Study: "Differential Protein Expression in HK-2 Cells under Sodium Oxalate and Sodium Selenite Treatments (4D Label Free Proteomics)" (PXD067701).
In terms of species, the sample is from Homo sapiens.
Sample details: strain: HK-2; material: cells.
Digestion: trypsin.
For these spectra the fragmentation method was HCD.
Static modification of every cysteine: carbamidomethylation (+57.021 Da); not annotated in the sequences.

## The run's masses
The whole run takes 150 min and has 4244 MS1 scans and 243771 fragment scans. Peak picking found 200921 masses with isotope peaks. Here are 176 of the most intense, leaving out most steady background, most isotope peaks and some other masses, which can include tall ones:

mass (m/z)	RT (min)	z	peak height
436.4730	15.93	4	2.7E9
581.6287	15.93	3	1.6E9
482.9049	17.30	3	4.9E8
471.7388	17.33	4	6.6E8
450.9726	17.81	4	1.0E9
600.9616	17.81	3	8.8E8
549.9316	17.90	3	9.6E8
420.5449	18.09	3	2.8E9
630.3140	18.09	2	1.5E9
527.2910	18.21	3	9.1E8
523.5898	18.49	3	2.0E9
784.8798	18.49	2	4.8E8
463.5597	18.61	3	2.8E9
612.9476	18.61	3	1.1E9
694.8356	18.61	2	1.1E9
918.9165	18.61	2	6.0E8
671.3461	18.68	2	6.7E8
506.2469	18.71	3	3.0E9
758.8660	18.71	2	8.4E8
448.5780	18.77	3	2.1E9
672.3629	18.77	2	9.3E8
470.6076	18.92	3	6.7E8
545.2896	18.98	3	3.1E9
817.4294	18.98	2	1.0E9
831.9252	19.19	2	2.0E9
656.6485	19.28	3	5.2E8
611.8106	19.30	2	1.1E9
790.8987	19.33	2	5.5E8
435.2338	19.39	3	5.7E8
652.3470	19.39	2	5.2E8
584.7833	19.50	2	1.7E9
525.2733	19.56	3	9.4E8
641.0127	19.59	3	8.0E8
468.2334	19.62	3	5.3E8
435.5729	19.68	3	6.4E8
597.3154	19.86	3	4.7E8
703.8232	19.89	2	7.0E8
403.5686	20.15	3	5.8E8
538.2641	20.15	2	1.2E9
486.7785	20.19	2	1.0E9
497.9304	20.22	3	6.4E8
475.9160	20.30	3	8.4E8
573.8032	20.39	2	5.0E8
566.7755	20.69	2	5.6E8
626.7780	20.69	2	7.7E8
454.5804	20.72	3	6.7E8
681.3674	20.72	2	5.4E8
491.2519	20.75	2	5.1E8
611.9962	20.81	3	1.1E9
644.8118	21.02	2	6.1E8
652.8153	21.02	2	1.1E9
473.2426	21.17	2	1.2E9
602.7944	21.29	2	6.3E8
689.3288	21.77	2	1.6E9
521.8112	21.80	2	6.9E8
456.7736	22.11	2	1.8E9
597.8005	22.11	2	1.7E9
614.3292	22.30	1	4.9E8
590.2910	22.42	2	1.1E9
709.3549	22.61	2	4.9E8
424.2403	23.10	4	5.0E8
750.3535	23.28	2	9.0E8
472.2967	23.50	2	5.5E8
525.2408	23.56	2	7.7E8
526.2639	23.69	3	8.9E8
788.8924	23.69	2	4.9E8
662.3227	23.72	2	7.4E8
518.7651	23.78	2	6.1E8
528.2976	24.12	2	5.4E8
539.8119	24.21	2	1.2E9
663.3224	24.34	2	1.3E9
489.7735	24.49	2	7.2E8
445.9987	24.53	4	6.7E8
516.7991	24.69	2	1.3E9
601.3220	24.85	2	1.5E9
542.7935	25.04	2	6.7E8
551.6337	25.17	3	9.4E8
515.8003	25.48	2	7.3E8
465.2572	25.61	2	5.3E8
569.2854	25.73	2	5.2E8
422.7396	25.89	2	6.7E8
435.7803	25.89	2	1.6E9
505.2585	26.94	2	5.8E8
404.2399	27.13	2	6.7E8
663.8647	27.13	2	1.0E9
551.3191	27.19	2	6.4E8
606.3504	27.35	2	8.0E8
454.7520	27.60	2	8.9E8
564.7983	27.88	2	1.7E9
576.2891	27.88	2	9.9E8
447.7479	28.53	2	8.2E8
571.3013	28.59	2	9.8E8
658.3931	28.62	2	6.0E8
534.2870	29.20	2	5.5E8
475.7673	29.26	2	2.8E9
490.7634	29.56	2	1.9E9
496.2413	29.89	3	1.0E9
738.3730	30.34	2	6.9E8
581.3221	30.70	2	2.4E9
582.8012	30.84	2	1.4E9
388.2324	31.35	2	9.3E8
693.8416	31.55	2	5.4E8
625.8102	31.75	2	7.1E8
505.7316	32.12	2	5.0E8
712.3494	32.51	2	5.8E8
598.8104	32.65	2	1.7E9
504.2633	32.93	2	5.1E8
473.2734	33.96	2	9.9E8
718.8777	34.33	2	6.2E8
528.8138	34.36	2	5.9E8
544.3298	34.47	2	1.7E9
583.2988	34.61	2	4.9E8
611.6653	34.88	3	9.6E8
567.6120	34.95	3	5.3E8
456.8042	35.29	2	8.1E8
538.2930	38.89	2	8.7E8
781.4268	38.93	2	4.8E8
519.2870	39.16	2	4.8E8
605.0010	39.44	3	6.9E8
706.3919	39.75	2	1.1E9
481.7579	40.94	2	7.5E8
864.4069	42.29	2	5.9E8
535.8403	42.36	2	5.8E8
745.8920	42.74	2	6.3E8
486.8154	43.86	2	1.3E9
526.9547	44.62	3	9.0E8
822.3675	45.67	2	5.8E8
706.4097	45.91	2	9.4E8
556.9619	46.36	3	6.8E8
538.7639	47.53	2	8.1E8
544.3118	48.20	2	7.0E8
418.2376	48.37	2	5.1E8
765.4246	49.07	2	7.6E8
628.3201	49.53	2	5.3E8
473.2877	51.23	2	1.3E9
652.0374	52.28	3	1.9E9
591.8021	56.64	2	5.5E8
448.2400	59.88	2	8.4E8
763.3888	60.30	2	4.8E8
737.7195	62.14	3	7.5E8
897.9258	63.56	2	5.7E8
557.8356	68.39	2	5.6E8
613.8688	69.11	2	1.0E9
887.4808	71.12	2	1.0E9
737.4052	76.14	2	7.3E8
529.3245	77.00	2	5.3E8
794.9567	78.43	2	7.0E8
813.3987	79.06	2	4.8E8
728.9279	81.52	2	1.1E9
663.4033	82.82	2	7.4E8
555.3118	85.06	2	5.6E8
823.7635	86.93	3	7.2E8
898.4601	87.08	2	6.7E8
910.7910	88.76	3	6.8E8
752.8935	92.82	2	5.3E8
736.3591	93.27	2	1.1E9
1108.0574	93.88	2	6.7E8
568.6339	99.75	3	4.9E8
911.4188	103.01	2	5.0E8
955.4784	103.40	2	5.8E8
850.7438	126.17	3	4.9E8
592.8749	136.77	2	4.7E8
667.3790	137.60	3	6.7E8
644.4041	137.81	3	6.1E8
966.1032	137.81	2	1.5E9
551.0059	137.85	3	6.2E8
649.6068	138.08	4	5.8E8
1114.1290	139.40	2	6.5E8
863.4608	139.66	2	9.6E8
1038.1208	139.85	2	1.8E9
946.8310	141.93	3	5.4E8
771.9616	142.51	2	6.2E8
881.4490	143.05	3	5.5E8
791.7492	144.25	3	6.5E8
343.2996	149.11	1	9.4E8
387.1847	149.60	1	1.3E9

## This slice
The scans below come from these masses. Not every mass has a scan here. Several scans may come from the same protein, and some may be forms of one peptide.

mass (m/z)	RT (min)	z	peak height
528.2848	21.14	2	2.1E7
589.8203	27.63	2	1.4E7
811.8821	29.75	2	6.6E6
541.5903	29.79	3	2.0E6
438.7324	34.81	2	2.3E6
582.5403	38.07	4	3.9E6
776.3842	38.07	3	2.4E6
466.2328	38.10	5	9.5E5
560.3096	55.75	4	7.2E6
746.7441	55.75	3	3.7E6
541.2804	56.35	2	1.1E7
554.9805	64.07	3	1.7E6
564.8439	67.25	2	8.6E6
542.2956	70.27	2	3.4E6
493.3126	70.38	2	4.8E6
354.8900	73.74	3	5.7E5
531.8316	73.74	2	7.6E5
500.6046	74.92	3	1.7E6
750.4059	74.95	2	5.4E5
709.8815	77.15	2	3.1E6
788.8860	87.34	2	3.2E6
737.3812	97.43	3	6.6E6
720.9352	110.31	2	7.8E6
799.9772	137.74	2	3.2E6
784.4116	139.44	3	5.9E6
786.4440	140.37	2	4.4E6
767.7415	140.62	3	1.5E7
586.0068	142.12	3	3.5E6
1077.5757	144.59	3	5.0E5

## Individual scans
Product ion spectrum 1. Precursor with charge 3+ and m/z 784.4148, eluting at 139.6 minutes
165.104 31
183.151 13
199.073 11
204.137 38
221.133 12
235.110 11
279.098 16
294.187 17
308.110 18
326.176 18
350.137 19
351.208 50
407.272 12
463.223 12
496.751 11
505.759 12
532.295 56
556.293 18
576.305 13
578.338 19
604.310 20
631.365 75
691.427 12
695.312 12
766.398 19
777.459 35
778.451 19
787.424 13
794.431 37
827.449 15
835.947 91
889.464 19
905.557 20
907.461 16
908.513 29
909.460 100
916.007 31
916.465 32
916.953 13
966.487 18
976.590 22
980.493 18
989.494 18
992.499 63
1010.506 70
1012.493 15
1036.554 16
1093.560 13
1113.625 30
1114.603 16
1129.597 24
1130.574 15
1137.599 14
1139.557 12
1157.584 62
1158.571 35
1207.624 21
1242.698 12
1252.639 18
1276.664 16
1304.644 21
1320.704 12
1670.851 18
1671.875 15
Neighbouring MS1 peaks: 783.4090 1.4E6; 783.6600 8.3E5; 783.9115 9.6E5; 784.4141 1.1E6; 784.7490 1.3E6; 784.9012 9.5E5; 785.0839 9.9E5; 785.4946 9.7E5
Top candidate: YADLLQANPLDTGAMGDVVIFK
ID confidence: fairly confident
Source protein: Protein TASOR (TASOR, Q9UK61)
Fragment ions: [(204.14, "y3++"), (235.11, "b2"), (294.19, "y2"), (350.14, "b3"), (407.27, "y3"), (463.22, "b4"), (576.31, "b5"), (777.46, "y7"), (889.46, "b8"), (908.51, "y8"), (1036.55, "y10"), (1137.60, "y11"), (1252.64, "y12")]

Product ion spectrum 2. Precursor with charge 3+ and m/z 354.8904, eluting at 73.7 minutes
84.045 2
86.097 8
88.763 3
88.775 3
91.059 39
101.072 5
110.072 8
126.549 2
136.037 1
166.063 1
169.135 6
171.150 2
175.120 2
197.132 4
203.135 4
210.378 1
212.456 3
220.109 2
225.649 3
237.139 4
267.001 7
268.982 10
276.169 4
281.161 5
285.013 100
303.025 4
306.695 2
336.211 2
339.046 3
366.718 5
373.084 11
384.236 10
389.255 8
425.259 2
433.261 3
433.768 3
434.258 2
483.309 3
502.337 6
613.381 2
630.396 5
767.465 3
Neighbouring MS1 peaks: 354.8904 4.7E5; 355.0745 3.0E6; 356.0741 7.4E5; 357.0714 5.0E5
Top candidate: PVVHQLLTR
ID confidence: confident
Source protein: Glycylpeptide N-tetradecanoyltransferase 1 (NMT1, P30419)
Fragment ions: [(84.05, "imm(Q-NH3)"), (86.10, "imm(L/I)"), (101.07, "imm(Q)"), (110.07, "imm(H)"), (169.14, "a2"), (175.12, "y1"), (197.13, "b2"), (276.17, "y2"), (281.16, "b5++"), (306.70, "y5-H2O++"), (384.24, "y6++"), (389.26, "y3"), (425.26, "y7-NH3++"), (433.26, "b4"), (433.77, "y7++"), (483.31, "y8++"), (502.34, "y4"), (613.38, "y5-NH3"), (630.40, "y5"), (767.47, "y6")]

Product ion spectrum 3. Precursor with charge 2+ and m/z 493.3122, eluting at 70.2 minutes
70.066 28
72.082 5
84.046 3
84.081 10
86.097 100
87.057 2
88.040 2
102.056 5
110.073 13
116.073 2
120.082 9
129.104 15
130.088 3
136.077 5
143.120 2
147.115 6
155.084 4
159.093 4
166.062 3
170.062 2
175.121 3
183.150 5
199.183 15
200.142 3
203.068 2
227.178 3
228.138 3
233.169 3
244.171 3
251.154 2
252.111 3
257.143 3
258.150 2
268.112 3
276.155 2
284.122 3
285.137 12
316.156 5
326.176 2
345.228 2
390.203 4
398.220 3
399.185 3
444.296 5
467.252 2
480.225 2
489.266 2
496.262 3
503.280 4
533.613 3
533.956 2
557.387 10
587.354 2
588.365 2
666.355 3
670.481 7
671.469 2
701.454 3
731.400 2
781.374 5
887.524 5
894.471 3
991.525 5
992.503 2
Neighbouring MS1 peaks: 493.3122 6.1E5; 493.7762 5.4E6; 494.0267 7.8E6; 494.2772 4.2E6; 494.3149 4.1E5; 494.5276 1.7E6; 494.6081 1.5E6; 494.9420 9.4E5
Top candidate: SDIILVGLR
ID confidence: leaning
Source protein: Eukaryotic translation initiation factor 1A, Y-chromosomal (EIF1AY, O14602) (or a close relative), if the peptide is right
Fragment ions: [(72.08, "imm(V)"), (86.10, "imm(L/I)"), (88.04, "imm(D)"), (175.12, "y1"), (203.07, "b2"), (316.16, "b3"), (345.23, "y3"), (444.30, "y4"), (557.39, "y5"), (670.48, "y6")]

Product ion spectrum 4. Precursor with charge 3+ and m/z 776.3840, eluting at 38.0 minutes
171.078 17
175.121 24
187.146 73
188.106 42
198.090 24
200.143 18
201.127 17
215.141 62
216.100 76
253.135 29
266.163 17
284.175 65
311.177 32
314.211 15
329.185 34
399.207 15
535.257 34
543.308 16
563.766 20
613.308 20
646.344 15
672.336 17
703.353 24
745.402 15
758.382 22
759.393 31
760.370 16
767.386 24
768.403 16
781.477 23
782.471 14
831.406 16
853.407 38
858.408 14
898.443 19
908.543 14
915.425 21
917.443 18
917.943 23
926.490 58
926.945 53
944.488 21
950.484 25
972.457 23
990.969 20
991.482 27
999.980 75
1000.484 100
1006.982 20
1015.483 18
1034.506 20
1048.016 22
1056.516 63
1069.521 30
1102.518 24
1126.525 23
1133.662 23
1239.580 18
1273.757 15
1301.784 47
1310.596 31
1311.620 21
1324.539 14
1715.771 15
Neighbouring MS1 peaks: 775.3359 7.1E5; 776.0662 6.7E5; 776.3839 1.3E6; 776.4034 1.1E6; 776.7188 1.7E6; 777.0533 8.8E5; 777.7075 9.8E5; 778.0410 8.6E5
Top candidate: NTLFGTFHVAHSSSLDDVDHK
ID confidence: fairly confident
Source protein: Stromal interaction molecule 1 (STIM1, Q13586)
Fragment ions: [(188.11, "a2"), (198.09, "b2-H2O"), (216.10, "b2"), (266.16, "y2-H2O"), (284.18, "y2"), (311.18, "b3-H2O"), (329.19, "b3"), (399.21, "y3"), (613.31, "b11++"), (915.43, "b17++"), (917.44, "y17-H2O++"), (917.94, "y17-NH3++"), (990.97, "y18-H2O++"), (991.48, "y18-NH3++"), (999.98, "y18++"), (1000.48, "b9-NH3"), (1015.48, "y9"), (1048.02, "y19-NH3++"), (1056.52, "y19++"), (1102.52, "y10"), (1239.58, "y11"), (1310.60, "y12")]

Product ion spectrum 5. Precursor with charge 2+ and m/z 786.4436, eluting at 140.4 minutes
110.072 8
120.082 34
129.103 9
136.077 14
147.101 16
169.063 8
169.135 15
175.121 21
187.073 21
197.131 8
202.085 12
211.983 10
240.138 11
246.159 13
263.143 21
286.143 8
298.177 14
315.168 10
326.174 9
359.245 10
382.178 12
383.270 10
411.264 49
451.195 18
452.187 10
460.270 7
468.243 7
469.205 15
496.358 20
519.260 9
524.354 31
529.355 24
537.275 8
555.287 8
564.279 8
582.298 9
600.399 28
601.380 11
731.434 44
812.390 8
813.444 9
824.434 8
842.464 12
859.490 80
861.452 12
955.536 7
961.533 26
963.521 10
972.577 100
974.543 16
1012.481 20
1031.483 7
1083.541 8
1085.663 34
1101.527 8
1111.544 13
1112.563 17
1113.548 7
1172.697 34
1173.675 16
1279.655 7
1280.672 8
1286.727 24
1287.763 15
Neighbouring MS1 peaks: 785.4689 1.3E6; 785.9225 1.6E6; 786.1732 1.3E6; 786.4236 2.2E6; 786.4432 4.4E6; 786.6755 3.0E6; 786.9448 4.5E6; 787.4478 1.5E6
Top candidate: EGVNSLLQMAGLLAR
ID confidence: confident
Source protein: Replication factor C subunit 2 (RFC2, P35250)
Fragment ions: [(169.06, "b2-H2O"), (175.12, "y1"), (187.07, "b2"), (202.09, "int NS"), (246.16, "y2"), (286.14, "b3"), (315.17, "int NSL"), (359.25, "y3"), (382.18, "b4-H2O"), (469.21, "b5-H2O"), (529.36, "y5"), (582.30, "b6-H2O"), (731.43, "y7"), (842.46, "y8-NH3"), (859.49, "y8"), (972.58, "y9"), (1085.66, "y10"), (1172.70, "y11")]

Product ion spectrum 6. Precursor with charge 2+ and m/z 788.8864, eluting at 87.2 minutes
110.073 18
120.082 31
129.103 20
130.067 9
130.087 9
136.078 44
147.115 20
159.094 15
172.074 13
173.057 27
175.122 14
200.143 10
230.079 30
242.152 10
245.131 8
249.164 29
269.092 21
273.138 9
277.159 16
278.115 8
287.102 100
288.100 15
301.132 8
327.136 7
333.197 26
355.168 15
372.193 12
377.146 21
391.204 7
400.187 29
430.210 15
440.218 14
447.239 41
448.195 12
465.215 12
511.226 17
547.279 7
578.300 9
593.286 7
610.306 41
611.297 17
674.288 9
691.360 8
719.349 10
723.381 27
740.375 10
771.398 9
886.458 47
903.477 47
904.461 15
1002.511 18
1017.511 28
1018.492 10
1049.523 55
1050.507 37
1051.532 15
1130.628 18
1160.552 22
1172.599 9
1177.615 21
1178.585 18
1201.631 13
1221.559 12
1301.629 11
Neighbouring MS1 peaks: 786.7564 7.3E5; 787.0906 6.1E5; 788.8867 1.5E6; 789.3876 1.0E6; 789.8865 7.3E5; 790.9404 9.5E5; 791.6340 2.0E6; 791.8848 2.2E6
Top candidate: DGNLQYYLYNWK
ID confidence: confident
Source protein: Glycylpeptide N-tetradecanoyltransferase 1 (NMT1, P30419)
Fragment ions: [(129.10, "y1-H2O"), (130.09, "y1-NH3"), (136.08, "imm(Y)"), (147.12, "y1"), (159.09, "imm(W)"), (172.07, "int GN"), (173.06, "b2"), (242.15, "int LQ"), (249.16, "int YL-CO"), (269.09, "b3-H2O"), (273.14, "int NW-CO"), (277.16, "int YL"), (278.12, "int YN"), (287.10, "b3"), (301.13, "int NW"), (327.14, "int YY"), (333.20, "y2"), (372.19, "a4"), (391.20, "int LYN"), (400.19, "b4"), (430.21, "y3-NH3"), (447.24, "y3"), (511.23, "b5-NH3"), (593.29, "y4-NH3"), (610.31, "y4"), (674.29, "b6-NH3"), (723.38, "y5"), (886.46, "y6"), (1049.52, "y7"), (1160.55, "y8-NH3")]

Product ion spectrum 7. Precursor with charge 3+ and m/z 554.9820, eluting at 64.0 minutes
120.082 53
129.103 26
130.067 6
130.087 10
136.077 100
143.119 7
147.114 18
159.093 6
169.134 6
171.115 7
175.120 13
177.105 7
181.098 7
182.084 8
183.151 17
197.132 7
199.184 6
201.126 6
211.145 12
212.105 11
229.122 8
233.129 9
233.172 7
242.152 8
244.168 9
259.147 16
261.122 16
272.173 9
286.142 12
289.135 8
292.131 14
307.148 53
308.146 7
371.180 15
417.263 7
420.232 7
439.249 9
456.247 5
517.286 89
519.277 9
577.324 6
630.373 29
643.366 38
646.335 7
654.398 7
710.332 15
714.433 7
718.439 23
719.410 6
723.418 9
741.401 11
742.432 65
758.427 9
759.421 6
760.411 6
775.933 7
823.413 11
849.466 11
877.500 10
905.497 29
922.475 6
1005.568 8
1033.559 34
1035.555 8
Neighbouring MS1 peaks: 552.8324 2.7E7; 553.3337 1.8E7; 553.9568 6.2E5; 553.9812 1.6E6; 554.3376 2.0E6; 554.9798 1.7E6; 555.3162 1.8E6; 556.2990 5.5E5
Top candidate: IFRPEVYQLPICK
ID confidence: confident
Source protein: Protein TASOR (TASOR, Q9UK61)
Fragment ions: [(120.08, "imm(F)"), (129.10, "y1-H2O"), (130.09, "y1-NH3"), (136.08, "imm(Y)"), (147.11, "y1"), (183.15, "int LP-CO"), (201.13, "int EV-CO"), (211.15, "int LP"), (229.12, "int EV"), (242.15, "int QL"), (259.15, "y4++"), (289.14, "y2-H2O"), (292.13, "int YQ"), (307.15, "y2"), (371.18, "int PIC"), (417.26, "b3"), (420.23, "y3"), (517.29, "y4"), (630.37, "y5"), (643.37, "b5"), (714.43, "a6"), (741.40, "y6-NH3"), (742.43, "b6"), (758.43, "y6"), (877.50, "a7"), (905.50, "b7"), (1005.57, "a8"), (1033.56, "b8")]

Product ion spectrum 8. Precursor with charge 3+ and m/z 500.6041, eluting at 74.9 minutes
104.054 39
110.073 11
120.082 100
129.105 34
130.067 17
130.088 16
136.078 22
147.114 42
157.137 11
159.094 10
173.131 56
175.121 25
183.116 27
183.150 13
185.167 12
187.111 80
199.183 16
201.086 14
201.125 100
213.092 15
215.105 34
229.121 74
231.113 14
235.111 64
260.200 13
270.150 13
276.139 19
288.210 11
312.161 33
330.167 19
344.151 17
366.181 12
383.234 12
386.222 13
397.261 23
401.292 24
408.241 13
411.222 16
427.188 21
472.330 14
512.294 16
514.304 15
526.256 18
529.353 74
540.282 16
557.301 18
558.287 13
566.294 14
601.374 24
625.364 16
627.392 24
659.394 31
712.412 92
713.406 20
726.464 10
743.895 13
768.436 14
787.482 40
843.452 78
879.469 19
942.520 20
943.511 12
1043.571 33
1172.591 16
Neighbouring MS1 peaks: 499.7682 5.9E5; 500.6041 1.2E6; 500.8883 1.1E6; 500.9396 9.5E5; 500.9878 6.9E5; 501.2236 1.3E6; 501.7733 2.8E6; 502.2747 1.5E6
Top candidate: LDVETVMSIDHLK
ID confidence: confident
Source protein: Protein TASOR (TASOR, Q9UK61)
Fragment ions: [(104.05, "imm(M)"), (110.07, "imm(H)"), (129.11, "y1-H2O"), (130.09, "y1-NH3"), (147.11, "y1"), (201.13, "a2"), (229.12, "b2"), (260.20, "y2"), (312.16, "int VET-H2O"), (330.17, "int VET"), (344.15, "int DVE"), (366.18, "int IDH"), (397.26, "y3"), (512.29, "y4"), (540.28, "b5-H2O"), (558.29, "b5"), (712.41, "y6"), (843.45, "y7"), (942.52, "y8"), (1043.57, "y9")]

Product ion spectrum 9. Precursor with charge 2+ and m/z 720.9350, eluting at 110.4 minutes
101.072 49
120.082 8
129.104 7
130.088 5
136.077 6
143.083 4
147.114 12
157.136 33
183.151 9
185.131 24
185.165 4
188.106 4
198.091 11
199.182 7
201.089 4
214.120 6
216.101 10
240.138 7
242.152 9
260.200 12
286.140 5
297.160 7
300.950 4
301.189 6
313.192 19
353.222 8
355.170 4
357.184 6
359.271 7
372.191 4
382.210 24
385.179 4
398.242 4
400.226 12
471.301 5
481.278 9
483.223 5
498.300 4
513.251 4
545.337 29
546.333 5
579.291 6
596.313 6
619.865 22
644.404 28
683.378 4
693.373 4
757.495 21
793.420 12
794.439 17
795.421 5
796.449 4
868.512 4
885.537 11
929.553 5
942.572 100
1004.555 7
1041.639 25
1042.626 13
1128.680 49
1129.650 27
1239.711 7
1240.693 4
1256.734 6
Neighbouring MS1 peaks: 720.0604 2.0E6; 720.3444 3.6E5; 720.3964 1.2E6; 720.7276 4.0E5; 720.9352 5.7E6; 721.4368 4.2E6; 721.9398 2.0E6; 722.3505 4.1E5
Top candidate: ALQSVGQIVGEVLK
ID confidence: confident
Source protein: 26S proteasome regulatory subunit 10B (PSMC6, P62333)
Fragment ions: [(101.07, "imm(Q)"), (129.10, "y1-H2O"), (130.09, "y1-NH3"), (147.11, "y1"), (157.14, "a2"), (185.13, "b2"), (188.11, "int QS-CO"), (198.09, "int QS-H2O"), (216.10, "int QS"), (242.15, "int LQ"), (260.20, "y2"), (313.19, "b3"), (359.27, "y3"), (372.19, "int QSVG"), (382.21, "b4-H2O"), (398.24, "int VGQI"), (400.23, "b4"), (481.28, "b5-H2O"), (545.34, "y5"), (619.87, "y12-H2O++"), (644.40, "y6"), (757.50, "y7"), (868.51, "y8-NH3"), (885.54, "y8"), (942.57, "y9"), (1041.64, "y10"), (1128.68, "y11"), (1239.71, "y12-NH3"), (1256.73, "y12")]

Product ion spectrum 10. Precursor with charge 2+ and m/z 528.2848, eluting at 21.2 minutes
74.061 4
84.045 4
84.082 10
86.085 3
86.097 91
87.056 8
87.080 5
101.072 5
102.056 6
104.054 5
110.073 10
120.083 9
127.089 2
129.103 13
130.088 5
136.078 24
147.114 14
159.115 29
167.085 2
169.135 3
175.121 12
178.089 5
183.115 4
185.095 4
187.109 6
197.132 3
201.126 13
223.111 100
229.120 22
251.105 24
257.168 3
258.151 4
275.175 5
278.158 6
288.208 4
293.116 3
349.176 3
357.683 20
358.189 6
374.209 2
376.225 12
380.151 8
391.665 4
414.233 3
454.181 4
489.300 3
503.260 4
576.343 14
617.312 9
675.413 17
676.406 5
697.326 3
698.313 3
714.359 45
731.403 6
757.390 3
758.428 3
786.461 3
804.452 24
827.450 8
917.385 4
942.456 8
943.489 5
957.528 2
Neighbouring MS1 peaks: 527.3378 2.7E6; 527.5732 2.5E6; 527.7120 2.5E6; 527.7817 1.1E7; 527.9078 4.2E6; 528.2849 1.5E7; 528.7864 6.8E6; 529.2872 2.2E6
Top candidate: IDLPNEQAR
ID confidence: confident
Source protein: 26S proteasome regulatory subunit 10B (PSMC6, P62333)
Fragment ions: [(84.05, "imm(E-H2O)"), (86.10, "imm(L/I)"), (87.06, "imm(N)"), (101.07, "imm(Q)"), (102.06, "imm(E)"), (175.12, "y1"), (201.13, "a2"), (229.12, "b2"), (349.18, "y6-NH3++"), (357.68, "y6++"), (374.21, "y3"), (414.23, "y7++"), (503.26, "y4"), (617.31, "y5"), (697.33, "y6-NH3"), (714.36, "y6"), (827.45, "y7"), (942.46, "y8")]

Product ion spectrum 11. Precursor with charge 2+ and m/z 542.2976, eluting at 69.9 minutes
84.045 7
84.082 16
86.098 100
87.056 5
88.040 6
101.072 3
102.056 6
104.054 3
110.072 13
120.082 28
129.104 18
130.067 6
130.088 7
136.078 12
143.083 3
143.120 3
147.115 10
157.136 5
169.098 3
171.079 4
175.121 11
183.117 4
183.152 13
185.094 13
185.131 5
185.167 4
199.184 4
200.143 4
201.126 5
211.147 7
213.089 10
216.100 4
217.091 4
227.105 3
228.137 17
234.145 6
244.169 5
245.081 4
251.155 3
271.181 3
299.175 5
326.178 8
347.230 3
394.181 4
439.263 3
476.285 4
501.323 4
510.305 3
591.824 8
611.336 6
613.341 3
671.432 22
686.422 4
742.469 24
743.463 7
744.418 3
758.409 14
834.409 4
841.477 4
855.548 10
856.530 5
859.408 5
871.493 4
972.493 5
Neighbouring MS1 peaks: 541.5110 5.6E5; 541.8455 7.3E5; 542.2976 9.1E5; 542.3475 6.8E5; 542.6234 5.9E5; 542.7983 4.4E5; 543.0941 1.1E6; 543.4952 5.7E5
Top candidate: DPIFTYLSK
ID confidence: fairly confident
Source protein: Isoform 2 of Tetratricopeptide repeat protein 17 (TTC17, Q96AE7-2) (or a close relative)
Fragment ions: [(84.08, "imm(K-NH3)"), (86.10, "imm(L/I)"), (88.04, "a1"), (120.08, "imm(F)"), (129.10, "y1-H2O"), (130.09, "y1-NH3"), (136.08, "imm(Y)"), (147.12, "y1"), (185.09, "a2"), (213.09, "b2"), (234.15, "y2"), (347.23, "y3"), (611.34, "y5"), (758.41, "y6"), (871.49, "y7")]

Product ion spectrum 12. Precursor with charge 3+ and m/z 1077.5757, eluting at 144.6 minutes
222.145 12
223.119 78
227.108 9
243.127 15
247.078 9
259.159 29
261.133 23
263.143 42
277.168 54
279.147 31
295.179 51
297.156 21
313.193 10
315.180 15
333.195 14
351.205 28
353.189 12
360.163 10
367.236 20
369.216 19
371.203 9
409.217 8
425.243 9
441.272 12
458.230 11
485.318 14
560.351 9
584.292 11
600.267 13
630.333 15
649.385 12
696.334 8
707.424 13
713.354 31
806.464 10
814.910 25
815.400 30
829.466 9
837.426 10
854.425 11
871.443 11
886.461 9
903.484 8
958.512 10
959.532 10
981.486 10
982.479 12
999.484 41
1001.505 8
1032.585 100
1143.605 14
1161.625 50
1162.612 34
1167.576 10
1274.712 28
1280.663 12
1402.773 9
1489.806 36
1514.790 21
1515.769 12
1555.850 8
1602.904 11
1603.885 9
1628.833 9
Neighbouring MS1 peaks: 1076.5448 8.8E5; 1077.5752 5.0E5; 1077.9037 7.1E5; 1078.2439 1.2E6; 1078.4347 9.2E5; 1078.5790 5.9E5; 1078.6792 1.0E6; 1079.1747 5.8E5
Top candidate: SPSDVNISAQPALSNFISQLEPEVFNSLVK
ID confidence: fairly confident
Source protein: Protein TASOR (TASOR, Q9UK61)
Fragment ions: [(369.22, "int PALS"), (458.23, "int SQLE"), (560.35, "y5"), (600.27, "b6"), (630.33, "int PALSNF"), (696.33, "b7-NH3"), (707.42, "y6"), (713.35, "b7"), (999.48, "b10"), (1032.59, "y9"), (1143.61, "y10-H2O"), (1161.63, "y10"), (1167.58, "b12"), (1274.71, "y11"), (1280.66, "b13"), (1402.77, "y12"), (1489.81, "y13"), (1514.79, "y28-H2O++"), (1602.90, "y14")]

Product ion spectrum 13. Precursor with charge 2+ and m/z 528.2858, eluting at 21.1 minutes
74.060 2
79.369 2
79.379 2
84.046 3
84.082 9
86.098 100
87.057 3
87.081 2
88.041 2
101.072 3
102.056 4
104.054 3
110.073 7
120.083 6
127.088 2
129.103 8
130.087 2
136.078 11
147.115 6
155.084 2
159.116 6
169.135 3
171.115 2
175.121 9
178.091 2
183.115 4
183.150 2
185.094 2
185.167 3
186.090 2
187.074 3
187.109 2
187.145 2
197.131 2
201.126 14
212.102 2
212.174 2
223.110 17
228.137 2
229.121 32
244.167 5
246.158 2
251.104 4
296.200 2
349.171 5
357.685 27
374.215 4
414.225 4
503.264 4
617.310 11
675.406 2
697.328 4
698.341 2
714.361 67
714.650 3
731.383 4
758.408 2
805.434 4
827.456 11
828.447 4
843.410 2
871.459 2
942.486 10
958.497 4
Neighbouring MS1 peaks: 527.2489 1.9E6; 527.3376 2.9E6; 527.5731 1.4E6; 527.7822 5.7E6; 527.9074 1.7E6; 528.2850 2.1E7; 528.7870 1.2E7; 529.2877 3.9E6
Same precursor as scan 10 and at about the same time. Shared peaks include scan 10's y1, y3, y4, y5, y6, y6++, y7 and y7++.
Top candidate: IDLPNEQAR
ID confidence: confident
Source protein: 26S proteasome regulatory subunit 10B (PSMC6, P62333)
Fragment ions: [(84.05, "imm(E-H2O)"), (86.10, "imm(L/I)"), (87.06, "imm(N)"), (88.04, "imm(D)"), (101.07, "imm(Q)"), (102.06, "imm(E)"), (175.12, "y1"), (201.13, "a2"), (229.12, "b2"), (246.16, "y2"), (349.17, "y6-NH3++"), (357.69, "y6++"), (374.22, "y3"), (414.23, "y7++"), (503.26, "y4"), (617.31, "y5"), (697.33, "y6-NH3"), (714.36, "y6"), (827.46, "y7"), (942.49, "y8")]

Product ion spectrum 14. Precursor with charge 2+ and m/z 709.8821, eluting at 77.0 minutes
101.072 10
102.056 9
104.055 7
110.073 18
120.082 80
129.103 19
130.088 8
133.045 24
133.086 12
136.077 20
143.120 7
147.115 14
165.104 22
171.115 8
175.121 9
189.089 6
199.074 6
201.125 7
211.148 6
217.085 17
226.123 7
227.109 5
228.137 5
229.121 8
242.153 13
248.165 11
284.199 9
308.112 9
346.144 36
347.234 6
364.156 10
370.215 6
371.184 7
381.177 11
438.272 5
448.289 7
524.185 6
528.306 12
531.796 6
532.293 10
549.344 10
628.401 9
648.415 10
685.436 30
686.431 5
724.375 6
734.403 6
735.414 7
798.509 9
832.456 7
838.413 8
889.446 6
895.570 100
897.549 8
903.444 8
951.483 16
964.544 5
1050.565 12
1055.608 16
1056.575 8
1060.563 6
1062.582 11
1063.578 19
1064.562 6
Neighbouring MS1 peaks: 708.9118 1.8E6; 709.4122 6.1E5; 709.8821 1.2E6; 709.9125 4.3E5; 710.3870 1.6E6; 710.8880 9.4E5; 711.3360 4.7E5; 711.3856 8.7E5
Top candidate: DTFCPLGPALVTK
ID confidence: confident
Source protein: Oxaloacetate tautomerase FAHD2A, mitochondrial (FAHD2A, Q96GK7) (or a close relative)
Fragment ions: [(120.08, "imm(F)"), (129.10, "y1-H2O"), (130.09, "y1-NH3"), (133.05, "imm(C(cam))"), (143.12, "int LG-CO"), (147.12, "y1"), (171.12, "int LG"), (189.09, "a2"), (199.07, "b2-H2O"), (201.13, "int VT"), (211.15, "int PL"), (217.09, "b2"), (226.12, "int GPA"), (248.17, "y2"), (284.20, "int ALV"), (308.11, "int FC"), (346.14, "b3-H2O"), (347.23, "y3"), (364.16, "b3"), (448.29, "y9++"), (524.19, "b4"), (528.31, "y10++"), (549.34, "int PLGPAL"), (628.40, "y6"), (685.44, "y7"), (798.51, "y8"), (895.57, "y9"), (1055.61, "y10")]

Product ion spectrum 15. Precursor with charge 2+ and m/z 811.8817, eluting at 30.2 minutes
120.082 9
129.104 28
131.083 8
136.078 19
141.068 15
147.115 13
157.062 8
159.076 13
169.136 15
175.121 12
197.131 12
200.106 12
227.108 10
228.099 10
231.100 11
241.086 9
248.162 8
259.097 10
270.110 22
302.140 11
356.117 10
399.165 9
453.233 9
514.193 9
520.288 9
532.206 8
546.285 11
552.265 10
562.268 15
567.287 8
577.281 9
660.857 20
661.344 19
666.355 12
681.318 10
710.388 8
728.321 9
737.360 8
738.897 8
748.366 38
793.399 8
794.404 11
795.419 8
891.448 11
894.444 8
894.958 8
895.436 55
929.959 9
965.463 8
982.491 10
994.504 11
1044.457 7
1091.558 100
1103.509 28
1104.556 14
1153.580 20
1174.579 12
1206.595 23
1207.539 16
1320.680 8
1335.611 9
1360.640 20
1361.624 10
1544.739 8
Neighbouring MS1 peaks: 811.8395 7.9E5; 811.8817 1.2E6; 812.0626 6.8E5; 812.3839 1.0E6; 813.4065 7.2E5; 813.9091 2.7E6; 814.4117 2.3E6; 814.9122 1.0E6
Top candidate: GTEEDPVFSVENSGR
ID confidence: confident
Source protein: Isoform 2 of Tetratricopeptide repeat protein 17 (TTC17, Q96AE7-2)
Fragment ions: [(120.08, "imm(F)"), (131.08, "a2"), (141.07, "b2-H2O"), (159.08, "b2"), (175.12, "y1"), (270.11, "b3-H2O"), (514.19, "b5-H2O"), (546.29, "y10++"), (562.27, "y5"), (661.34, "y6"), (728.32, "b7"), (748.37, "y7"), (895.44, "y8"), (994.50, "y9"), (1091.56, "y10"), (1206.60, "y11"), (1335.61, "y12")]

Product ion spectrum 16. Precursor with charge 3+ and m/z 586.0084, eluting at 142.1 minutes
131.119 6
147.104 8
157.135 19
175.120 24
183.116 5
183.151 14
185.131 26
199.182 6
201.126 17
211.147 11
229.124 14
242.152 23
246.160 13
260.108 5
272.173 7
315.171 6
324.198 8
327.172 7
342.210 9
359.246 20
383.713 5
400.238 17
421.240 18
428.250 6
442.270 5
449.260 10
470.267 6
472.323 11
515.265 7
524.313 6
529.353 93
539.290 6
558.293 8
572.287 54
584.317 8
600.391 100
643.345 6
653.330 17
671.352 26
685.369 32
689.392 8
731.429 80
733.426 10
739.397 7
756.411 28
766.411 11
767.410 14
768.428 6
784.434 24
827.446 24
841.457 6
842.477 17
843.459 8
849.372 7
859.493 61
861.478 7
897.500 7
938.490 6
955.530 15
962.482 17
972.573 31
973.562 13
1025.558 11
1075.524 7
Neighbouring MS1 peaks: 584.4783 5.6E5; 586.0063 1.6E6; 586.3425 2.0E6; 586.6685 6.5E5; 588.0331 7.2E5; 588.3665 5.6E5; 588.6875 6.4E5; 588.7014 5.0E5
Against scan 5, the neutral mass is about 184.13 Da heavier. The peaks in common include that scan's y1, y2, y3, y5, y7, y8 and y9. Moved by the same mass: that scan's b3 to 470.27 (b5 here).
Top candidate: IAEGVNSLLQMAGLLAR
ID confidence: confident
Source protein: Replication factor C subunit 2 (RFC2, P35250)
Fragment ions: [(157.14, "a2"), (175.12, "y1"), (183.12, "int SL-H2O"), (185.13, "b2"), (201.13, "int SL"), (242.15, "int LQ"), (246.16, "y2"), (260.11, "int QM"), (315.17, "int NSL"), (342.21, "y3-NH3"), (359.25, "y3"), (442.27, "a5"), (470.27, "b5"), (472.32, "y4"), (529.35, "y5"), (584.32, "b6"), (600.39, "y6"), (643.35, "a7"), (653.33, "b7-H2O"), (671.35, "b7"), (731.43, "y7"), (766.41, "b8-H2O"), (767.41, "b8-NH3"), (784.43, "b8"), (842.48, "y8-NH3"), (859.49, "y8"), (897.50, "b9"), (955.53, "y9-NH3"), (972.57, "y9"), (1025.56, "b10")]

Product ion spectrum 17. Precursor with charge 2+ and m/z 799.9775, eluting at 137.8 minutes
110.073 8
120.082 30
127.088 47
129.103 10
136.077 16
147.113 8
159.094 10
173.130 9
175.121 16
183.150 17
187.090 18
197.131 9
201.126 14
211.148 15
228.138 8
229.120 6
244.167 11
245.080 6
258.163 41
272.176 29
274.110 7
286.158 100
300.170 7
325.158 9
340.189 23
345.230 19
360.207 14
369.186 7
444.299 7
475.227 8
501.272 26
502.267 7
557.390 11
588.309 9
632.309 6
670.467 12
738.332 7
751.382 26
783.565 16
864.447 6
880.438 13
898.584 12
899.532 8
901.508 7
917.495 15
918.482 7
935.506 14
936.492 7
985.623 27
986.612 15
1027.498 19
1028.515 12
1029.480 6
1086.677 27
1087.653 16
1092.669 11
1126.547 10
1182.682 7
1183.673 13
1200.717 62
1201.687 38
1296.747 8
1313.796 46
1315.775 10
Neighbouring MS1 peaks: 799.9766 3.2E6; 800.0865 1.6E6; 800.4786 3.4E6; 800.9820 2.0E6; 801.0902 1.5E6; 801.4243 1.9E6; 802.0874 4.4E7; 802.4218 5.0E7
Top candidate: VWINTSDIILVGLR
ID confidence: confident
Source protein: Eukaryotic translation initiation factor 1A, Y-chromosomal (EIF1AY, O14602) (or a close relative)
Fragment ions: [(159.09, "imm(W)"), (175.12, "y1"), (258.16, "a2"), (286.16, "b2"), (345.23, "y3"), (444.30, "y4"), (557.39, "y5"), (670.47, "y6"), (783.57, "y7"), (898.58, "y8"), (985.62, "y9"), (1086.68, "y10"), (1182.68, "y11-H2O"), (1183.67, "y11-NH3"), (1200.72, "y11"), (1296.75, "y12-NH3"), (1313.80, "y12")]

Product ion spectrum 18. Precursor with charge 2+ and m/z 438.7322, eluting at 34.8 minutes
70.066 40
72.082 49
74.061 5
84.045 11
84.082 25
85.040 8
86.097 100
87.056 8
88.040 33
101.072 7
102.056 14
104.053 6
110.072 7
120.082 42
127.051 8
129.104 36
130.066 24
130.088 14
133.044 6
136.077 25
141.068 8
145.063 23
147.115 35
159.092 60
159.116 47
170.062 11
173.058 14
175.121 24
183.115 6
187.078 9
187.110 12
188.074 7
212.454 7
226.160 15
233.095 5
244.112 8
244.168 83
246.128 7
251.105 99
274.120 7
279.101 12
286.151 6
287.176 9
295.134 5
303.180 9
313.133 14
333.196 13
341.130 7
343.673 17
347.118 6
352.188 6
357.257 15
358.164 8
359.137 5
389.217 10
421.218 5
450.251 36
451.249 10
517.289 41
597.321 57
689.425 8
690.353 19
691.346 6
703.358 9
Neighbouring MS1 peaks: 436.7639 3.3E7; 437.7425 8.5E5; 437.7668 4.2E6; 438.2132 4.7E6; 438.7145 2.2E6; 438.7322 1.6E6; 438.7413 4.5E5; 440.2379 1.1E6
Top candidate: unknown

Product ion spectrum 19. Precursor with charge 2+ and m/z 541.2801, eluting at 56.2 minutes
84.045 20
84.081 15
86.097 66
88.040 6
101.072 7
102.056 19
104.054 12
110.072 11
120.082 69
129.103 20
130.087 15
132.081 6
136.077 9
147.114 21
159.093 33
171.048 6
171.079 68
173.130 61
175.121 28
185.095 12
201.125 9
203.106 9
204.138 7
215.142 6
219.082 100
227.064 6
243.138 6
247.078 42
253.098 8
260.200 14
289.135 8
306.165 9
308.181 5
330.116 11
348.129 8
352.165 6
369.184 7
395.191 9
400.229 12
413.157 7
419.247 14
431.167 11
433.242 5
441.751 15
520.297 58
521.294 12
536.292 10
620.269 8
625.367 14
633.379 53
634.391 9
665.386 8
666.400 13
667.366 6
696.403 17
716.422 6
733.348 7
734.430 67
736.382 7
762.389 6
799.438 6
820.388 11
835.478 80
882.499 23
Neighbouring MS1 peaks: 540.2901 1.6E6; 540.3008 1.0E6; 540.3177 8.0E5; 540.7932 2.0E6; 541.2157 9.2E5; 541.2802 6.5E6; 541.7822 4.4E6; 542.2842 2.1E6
Top candidate: DMTTLTIMR
ID confidence: confident
Source protein: 26S proteasome regulatory subunit 10B (PSMC6, P62333)
Fragment ions: [(86.10, "imm(L/I)"), (88.04, "a1"), (104.05, "imm(M)"), (175.12, "y1"), (185.10, "int TT-H2O"), (203.11, "int TT"), (215.14, "int TL"), (219.08, "a2"), (247.08, "b2"), (289.14, "y2-NH3"), (306.17, "y2"), (330.12, "b3-H2O"), (348.13, "b3"), (419.25, "y3"), (431.17, "b4-H2O"), (520.30, "y4"), (633.38, "y5"), (716.42, "y6-H2O"), (734.43, "y6"), (835.48, "y7")]

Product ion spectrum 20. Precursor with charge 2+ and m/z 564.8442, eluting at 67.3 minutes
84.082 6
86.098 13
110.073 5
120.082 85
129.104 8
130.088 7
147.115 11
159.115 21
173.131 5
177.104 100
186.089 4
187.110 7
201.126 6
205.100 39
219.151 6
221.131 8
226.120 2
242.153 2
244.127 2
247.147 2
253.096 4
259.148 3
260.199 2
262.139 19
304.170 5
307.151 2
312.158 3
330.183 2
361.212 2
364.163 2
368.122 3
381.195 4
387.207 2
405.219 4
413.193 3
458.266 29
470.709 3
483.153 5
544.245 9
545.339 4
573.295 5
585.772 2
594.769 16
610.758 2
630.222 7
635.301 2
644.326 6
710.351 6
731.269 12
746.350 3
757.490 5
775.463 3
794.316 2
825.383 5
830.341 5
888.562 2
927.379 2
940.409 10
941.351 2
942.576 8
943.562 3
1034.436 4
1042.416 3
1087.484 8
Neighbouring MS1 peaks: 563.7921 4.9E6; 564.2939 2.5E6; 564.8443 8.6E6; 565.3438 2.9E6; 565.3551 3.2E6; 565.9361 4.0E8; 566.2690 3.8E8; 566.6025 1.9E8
Compared with scan 9, this peptide measures about 312.18 Da lighter. Shared peaks include that scan's y1, y2, y5, y7 and y9.
Top candidate: SVGQIVGEVLK
ID confidence: leaning
Source protein: 26S proteasome regulatory subunit 10B (PSMC6, P62333), if the peptide is right
Fragment ions: [(84.08, "imm(K-NH3)"), (86.10, "imm(L/I)"), (129.10, "y1-H2O"), (130.09, "y1-NH3"), (147.12, "y1"), (159.12, "a2"), (187.11, "b2"), (226.12, "b3-H2O"), (244.13, "b3"), (260.20, "y2"), (545.34, "y5"), (757.49, "y7"), (942.58, "y9")]

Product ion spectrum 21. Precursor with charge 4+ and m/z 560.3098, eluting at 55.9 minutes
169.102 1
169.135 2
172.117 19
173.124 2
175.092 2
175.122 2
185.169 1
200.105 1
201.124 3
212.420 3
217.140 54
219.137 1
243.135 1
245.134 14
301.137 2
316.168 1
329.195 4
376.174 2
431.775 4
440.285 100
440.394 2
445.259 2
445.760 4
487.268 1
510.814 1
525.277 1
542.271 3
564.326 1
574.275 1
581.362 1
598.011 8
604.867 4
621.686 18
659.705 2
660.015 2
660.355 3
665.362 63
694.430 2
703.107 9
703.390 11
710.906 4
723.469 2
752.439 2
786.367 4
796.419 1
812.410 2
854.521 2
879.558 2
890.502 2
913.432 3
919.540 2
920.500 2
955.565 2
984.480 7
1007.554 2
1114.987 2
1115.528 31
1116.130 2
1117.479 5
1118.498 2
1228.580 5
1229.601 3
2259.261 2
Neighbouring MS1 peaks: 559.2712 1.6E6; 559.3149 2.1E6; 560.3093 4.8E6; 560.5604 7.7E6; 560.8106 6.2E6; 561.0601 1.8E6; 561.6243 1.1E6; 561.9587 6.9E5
Top candidate: MIMATNRPDTLDPALLRPGR
ID confidence: fairly confident
Source protein: 26S proteasome regulatory subunit 10B (PSMC6, P62333)
Fragment ions: [(175.12, "y1"), (217.14, "a2"), (245.13, "b2"), (329.20, "y3"), (376.17, "b3"), (431.78, "y8-NH3++"), (440.29, "y8++"), (564.33, "y15+++"), (581.36, "y5-NH3"), (598.01, "y16+++"), (604.87, "y11++"), (621.69, "y17+++"), (665.36, "y18+++"), (694.43, "y6-NH3"), (710.91, "y13++"), (812.41, "b15-NH3++"), (879.56, "y8")]

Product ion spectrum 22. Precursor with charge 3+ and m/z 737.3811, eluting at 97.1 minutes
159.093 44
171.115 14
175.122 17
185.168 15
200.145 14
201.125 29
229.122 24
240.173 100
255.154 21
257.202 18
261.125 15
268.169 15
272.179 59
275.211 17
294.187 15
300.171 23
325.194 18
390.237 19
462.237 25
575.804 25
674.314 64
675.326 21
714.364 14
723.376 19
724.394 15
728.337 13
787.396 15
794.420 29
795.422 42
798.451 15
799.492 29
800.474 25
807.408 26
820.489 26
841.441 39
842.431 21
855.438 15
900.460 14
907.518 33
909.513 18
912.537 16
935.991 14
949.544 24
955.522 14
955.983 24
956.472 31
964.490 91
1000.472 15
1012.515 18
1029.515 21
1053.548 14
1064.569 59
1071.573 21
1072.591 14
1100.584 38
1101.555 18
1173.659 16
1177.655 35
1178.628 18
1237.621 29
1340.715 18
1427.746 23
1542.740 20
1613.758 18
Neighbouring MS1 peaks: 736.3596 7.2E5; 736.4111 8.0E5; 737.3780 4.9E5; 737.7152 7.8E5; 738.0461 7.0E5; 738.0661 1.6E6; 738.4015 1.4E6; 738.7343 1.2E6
Top candidate: WLNDPSFIHAELIPDSAER
ID confidence: confident
Source protein: Semaphorin-3F (SEMA3F, Q13275)
Fragment ions: [(159.09, "imm(W)"), (175.12, "y1"), (272.18, "a2"), (300.17, "b2"), (462.24, "y4"), (674.31, "y6"), (787.40, "y7"), (841.44, "y15++"), (955.98, "y17++"), (956.47, "b8-NH3"), (1012.52, "y18++"), (1029.52, "y9"), (1100.58, "y10"), (1237.62, "y11")]

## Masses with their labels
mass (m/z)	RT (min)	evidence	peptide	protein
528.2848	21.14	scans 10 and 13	IDLPNEQAR	PSMC6
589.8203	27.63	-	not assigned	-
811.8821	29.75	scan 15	GTEEDPVFSVENSGR	TTC17
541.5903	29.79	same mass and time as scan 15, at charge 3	GTEEDPVFSVENSGR	TTC17
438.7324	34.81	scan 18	not assigned	-
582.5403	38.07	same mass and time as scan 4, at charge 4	NTLFGTFHVAHSSSLDDVDHK	STIM1
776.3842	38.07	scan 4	NTLFGTFHVAHSSSLDDVDHK	STIM1
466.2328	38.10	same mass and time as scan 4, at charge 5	NTLFGTFHVAHSSSLDDVDHK	STIM1
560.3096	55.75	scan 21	MIMATNRPDTLDPALLRPGR	PSMC6
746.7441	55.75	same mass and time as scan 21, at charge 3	MIMATNRPDTLDPALLRPGR	PSMC6
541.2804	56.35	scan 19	DMTTLTIMR	PSMC6
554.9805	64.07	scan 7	IFRPEVYQLPICK	TASOR
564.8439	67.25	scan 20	SVGQIVGEVLK (uncertain)	PSMC6, if the peptide is right
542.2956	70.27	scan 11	DPIFTYLSK	TTC17 (or a close relative)
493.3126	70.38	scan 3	SDIILVGLR (uncertain)	EIF1AY (or a close relative), if the peptide is right
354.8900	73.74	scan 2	PVVHQLLTR	NMT1
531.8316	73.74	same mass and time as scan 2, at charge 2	PVVHQLLTR	NMT1
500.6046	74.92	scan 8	LDVETVMSIDHLK	TASOR
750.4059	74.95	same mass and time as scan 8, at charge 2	LDVETVMSIDHLK	TASOR
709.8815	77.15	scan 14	DTFCPLGPALVTK	FAHD2A (or a close relative)
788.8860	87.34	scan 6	DGNLQYYLYNWK	NMT1
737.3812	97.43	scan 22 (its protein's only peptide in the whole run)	WLNDPSFIHAELIPDSAER	SEMA3F (rests on one peptide)
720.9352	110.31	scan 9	ALQSVGQIVGEVLK	PSMC6
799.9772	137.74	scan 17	VWINTSDIILVGLR	EIF1AY (or a close relative)
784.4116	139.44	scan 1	YADLLQANPLDTGAMGDVVIFK	TASOR
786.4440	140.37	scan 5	EGVNSLLQMAGLLAR	RFC2
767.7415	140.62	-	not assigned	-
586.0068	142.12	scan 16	IAEGVNSLLQMAGLLAR	RFC2
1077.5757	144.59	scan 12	SPSDVNISAQPALSNFISQLEPEVFNSLVK	TASOR

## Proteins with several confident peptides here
- Scans 1, 7, 8 and 12: 4 peptides of Protein TASOR (TASOR, Q9UK61). These scans cover residues 221-242, 391-403, 606-618 and 1193-1222 of its 1670 residues.
- Scans 2 and 6: 2 peptides of Glycylpeptide N-tetradecanoyltransferase 1 (NMT1, P30419). These scans cover residues 347-355 and 471-482 of its 496 residues.
- Scans 5 and 16: 2 peptides of Replication factor C subunit 2 (RFC2, P35250). These scans cover residues 327-343 of its 354 residues.
- Scans 9, 10, 13, 19 and 21: 4 peptides of 26S proteasome regulatory subunit 10B (PSMC6, P62333). These scans cover residues 49-62, 101-109, 275-294 and 301-309 of its 389 residues. Scan 20 may belong here too.
- Scans 11 and 15: 2 peptides of Isoform 2 of Tetratricopeptide repeat protein 17 (TTC17, Q96AE7-2). These scans cover residues 194-202 and 785-799 of its 956 residues. 1 of the peptides could also come from a close relative.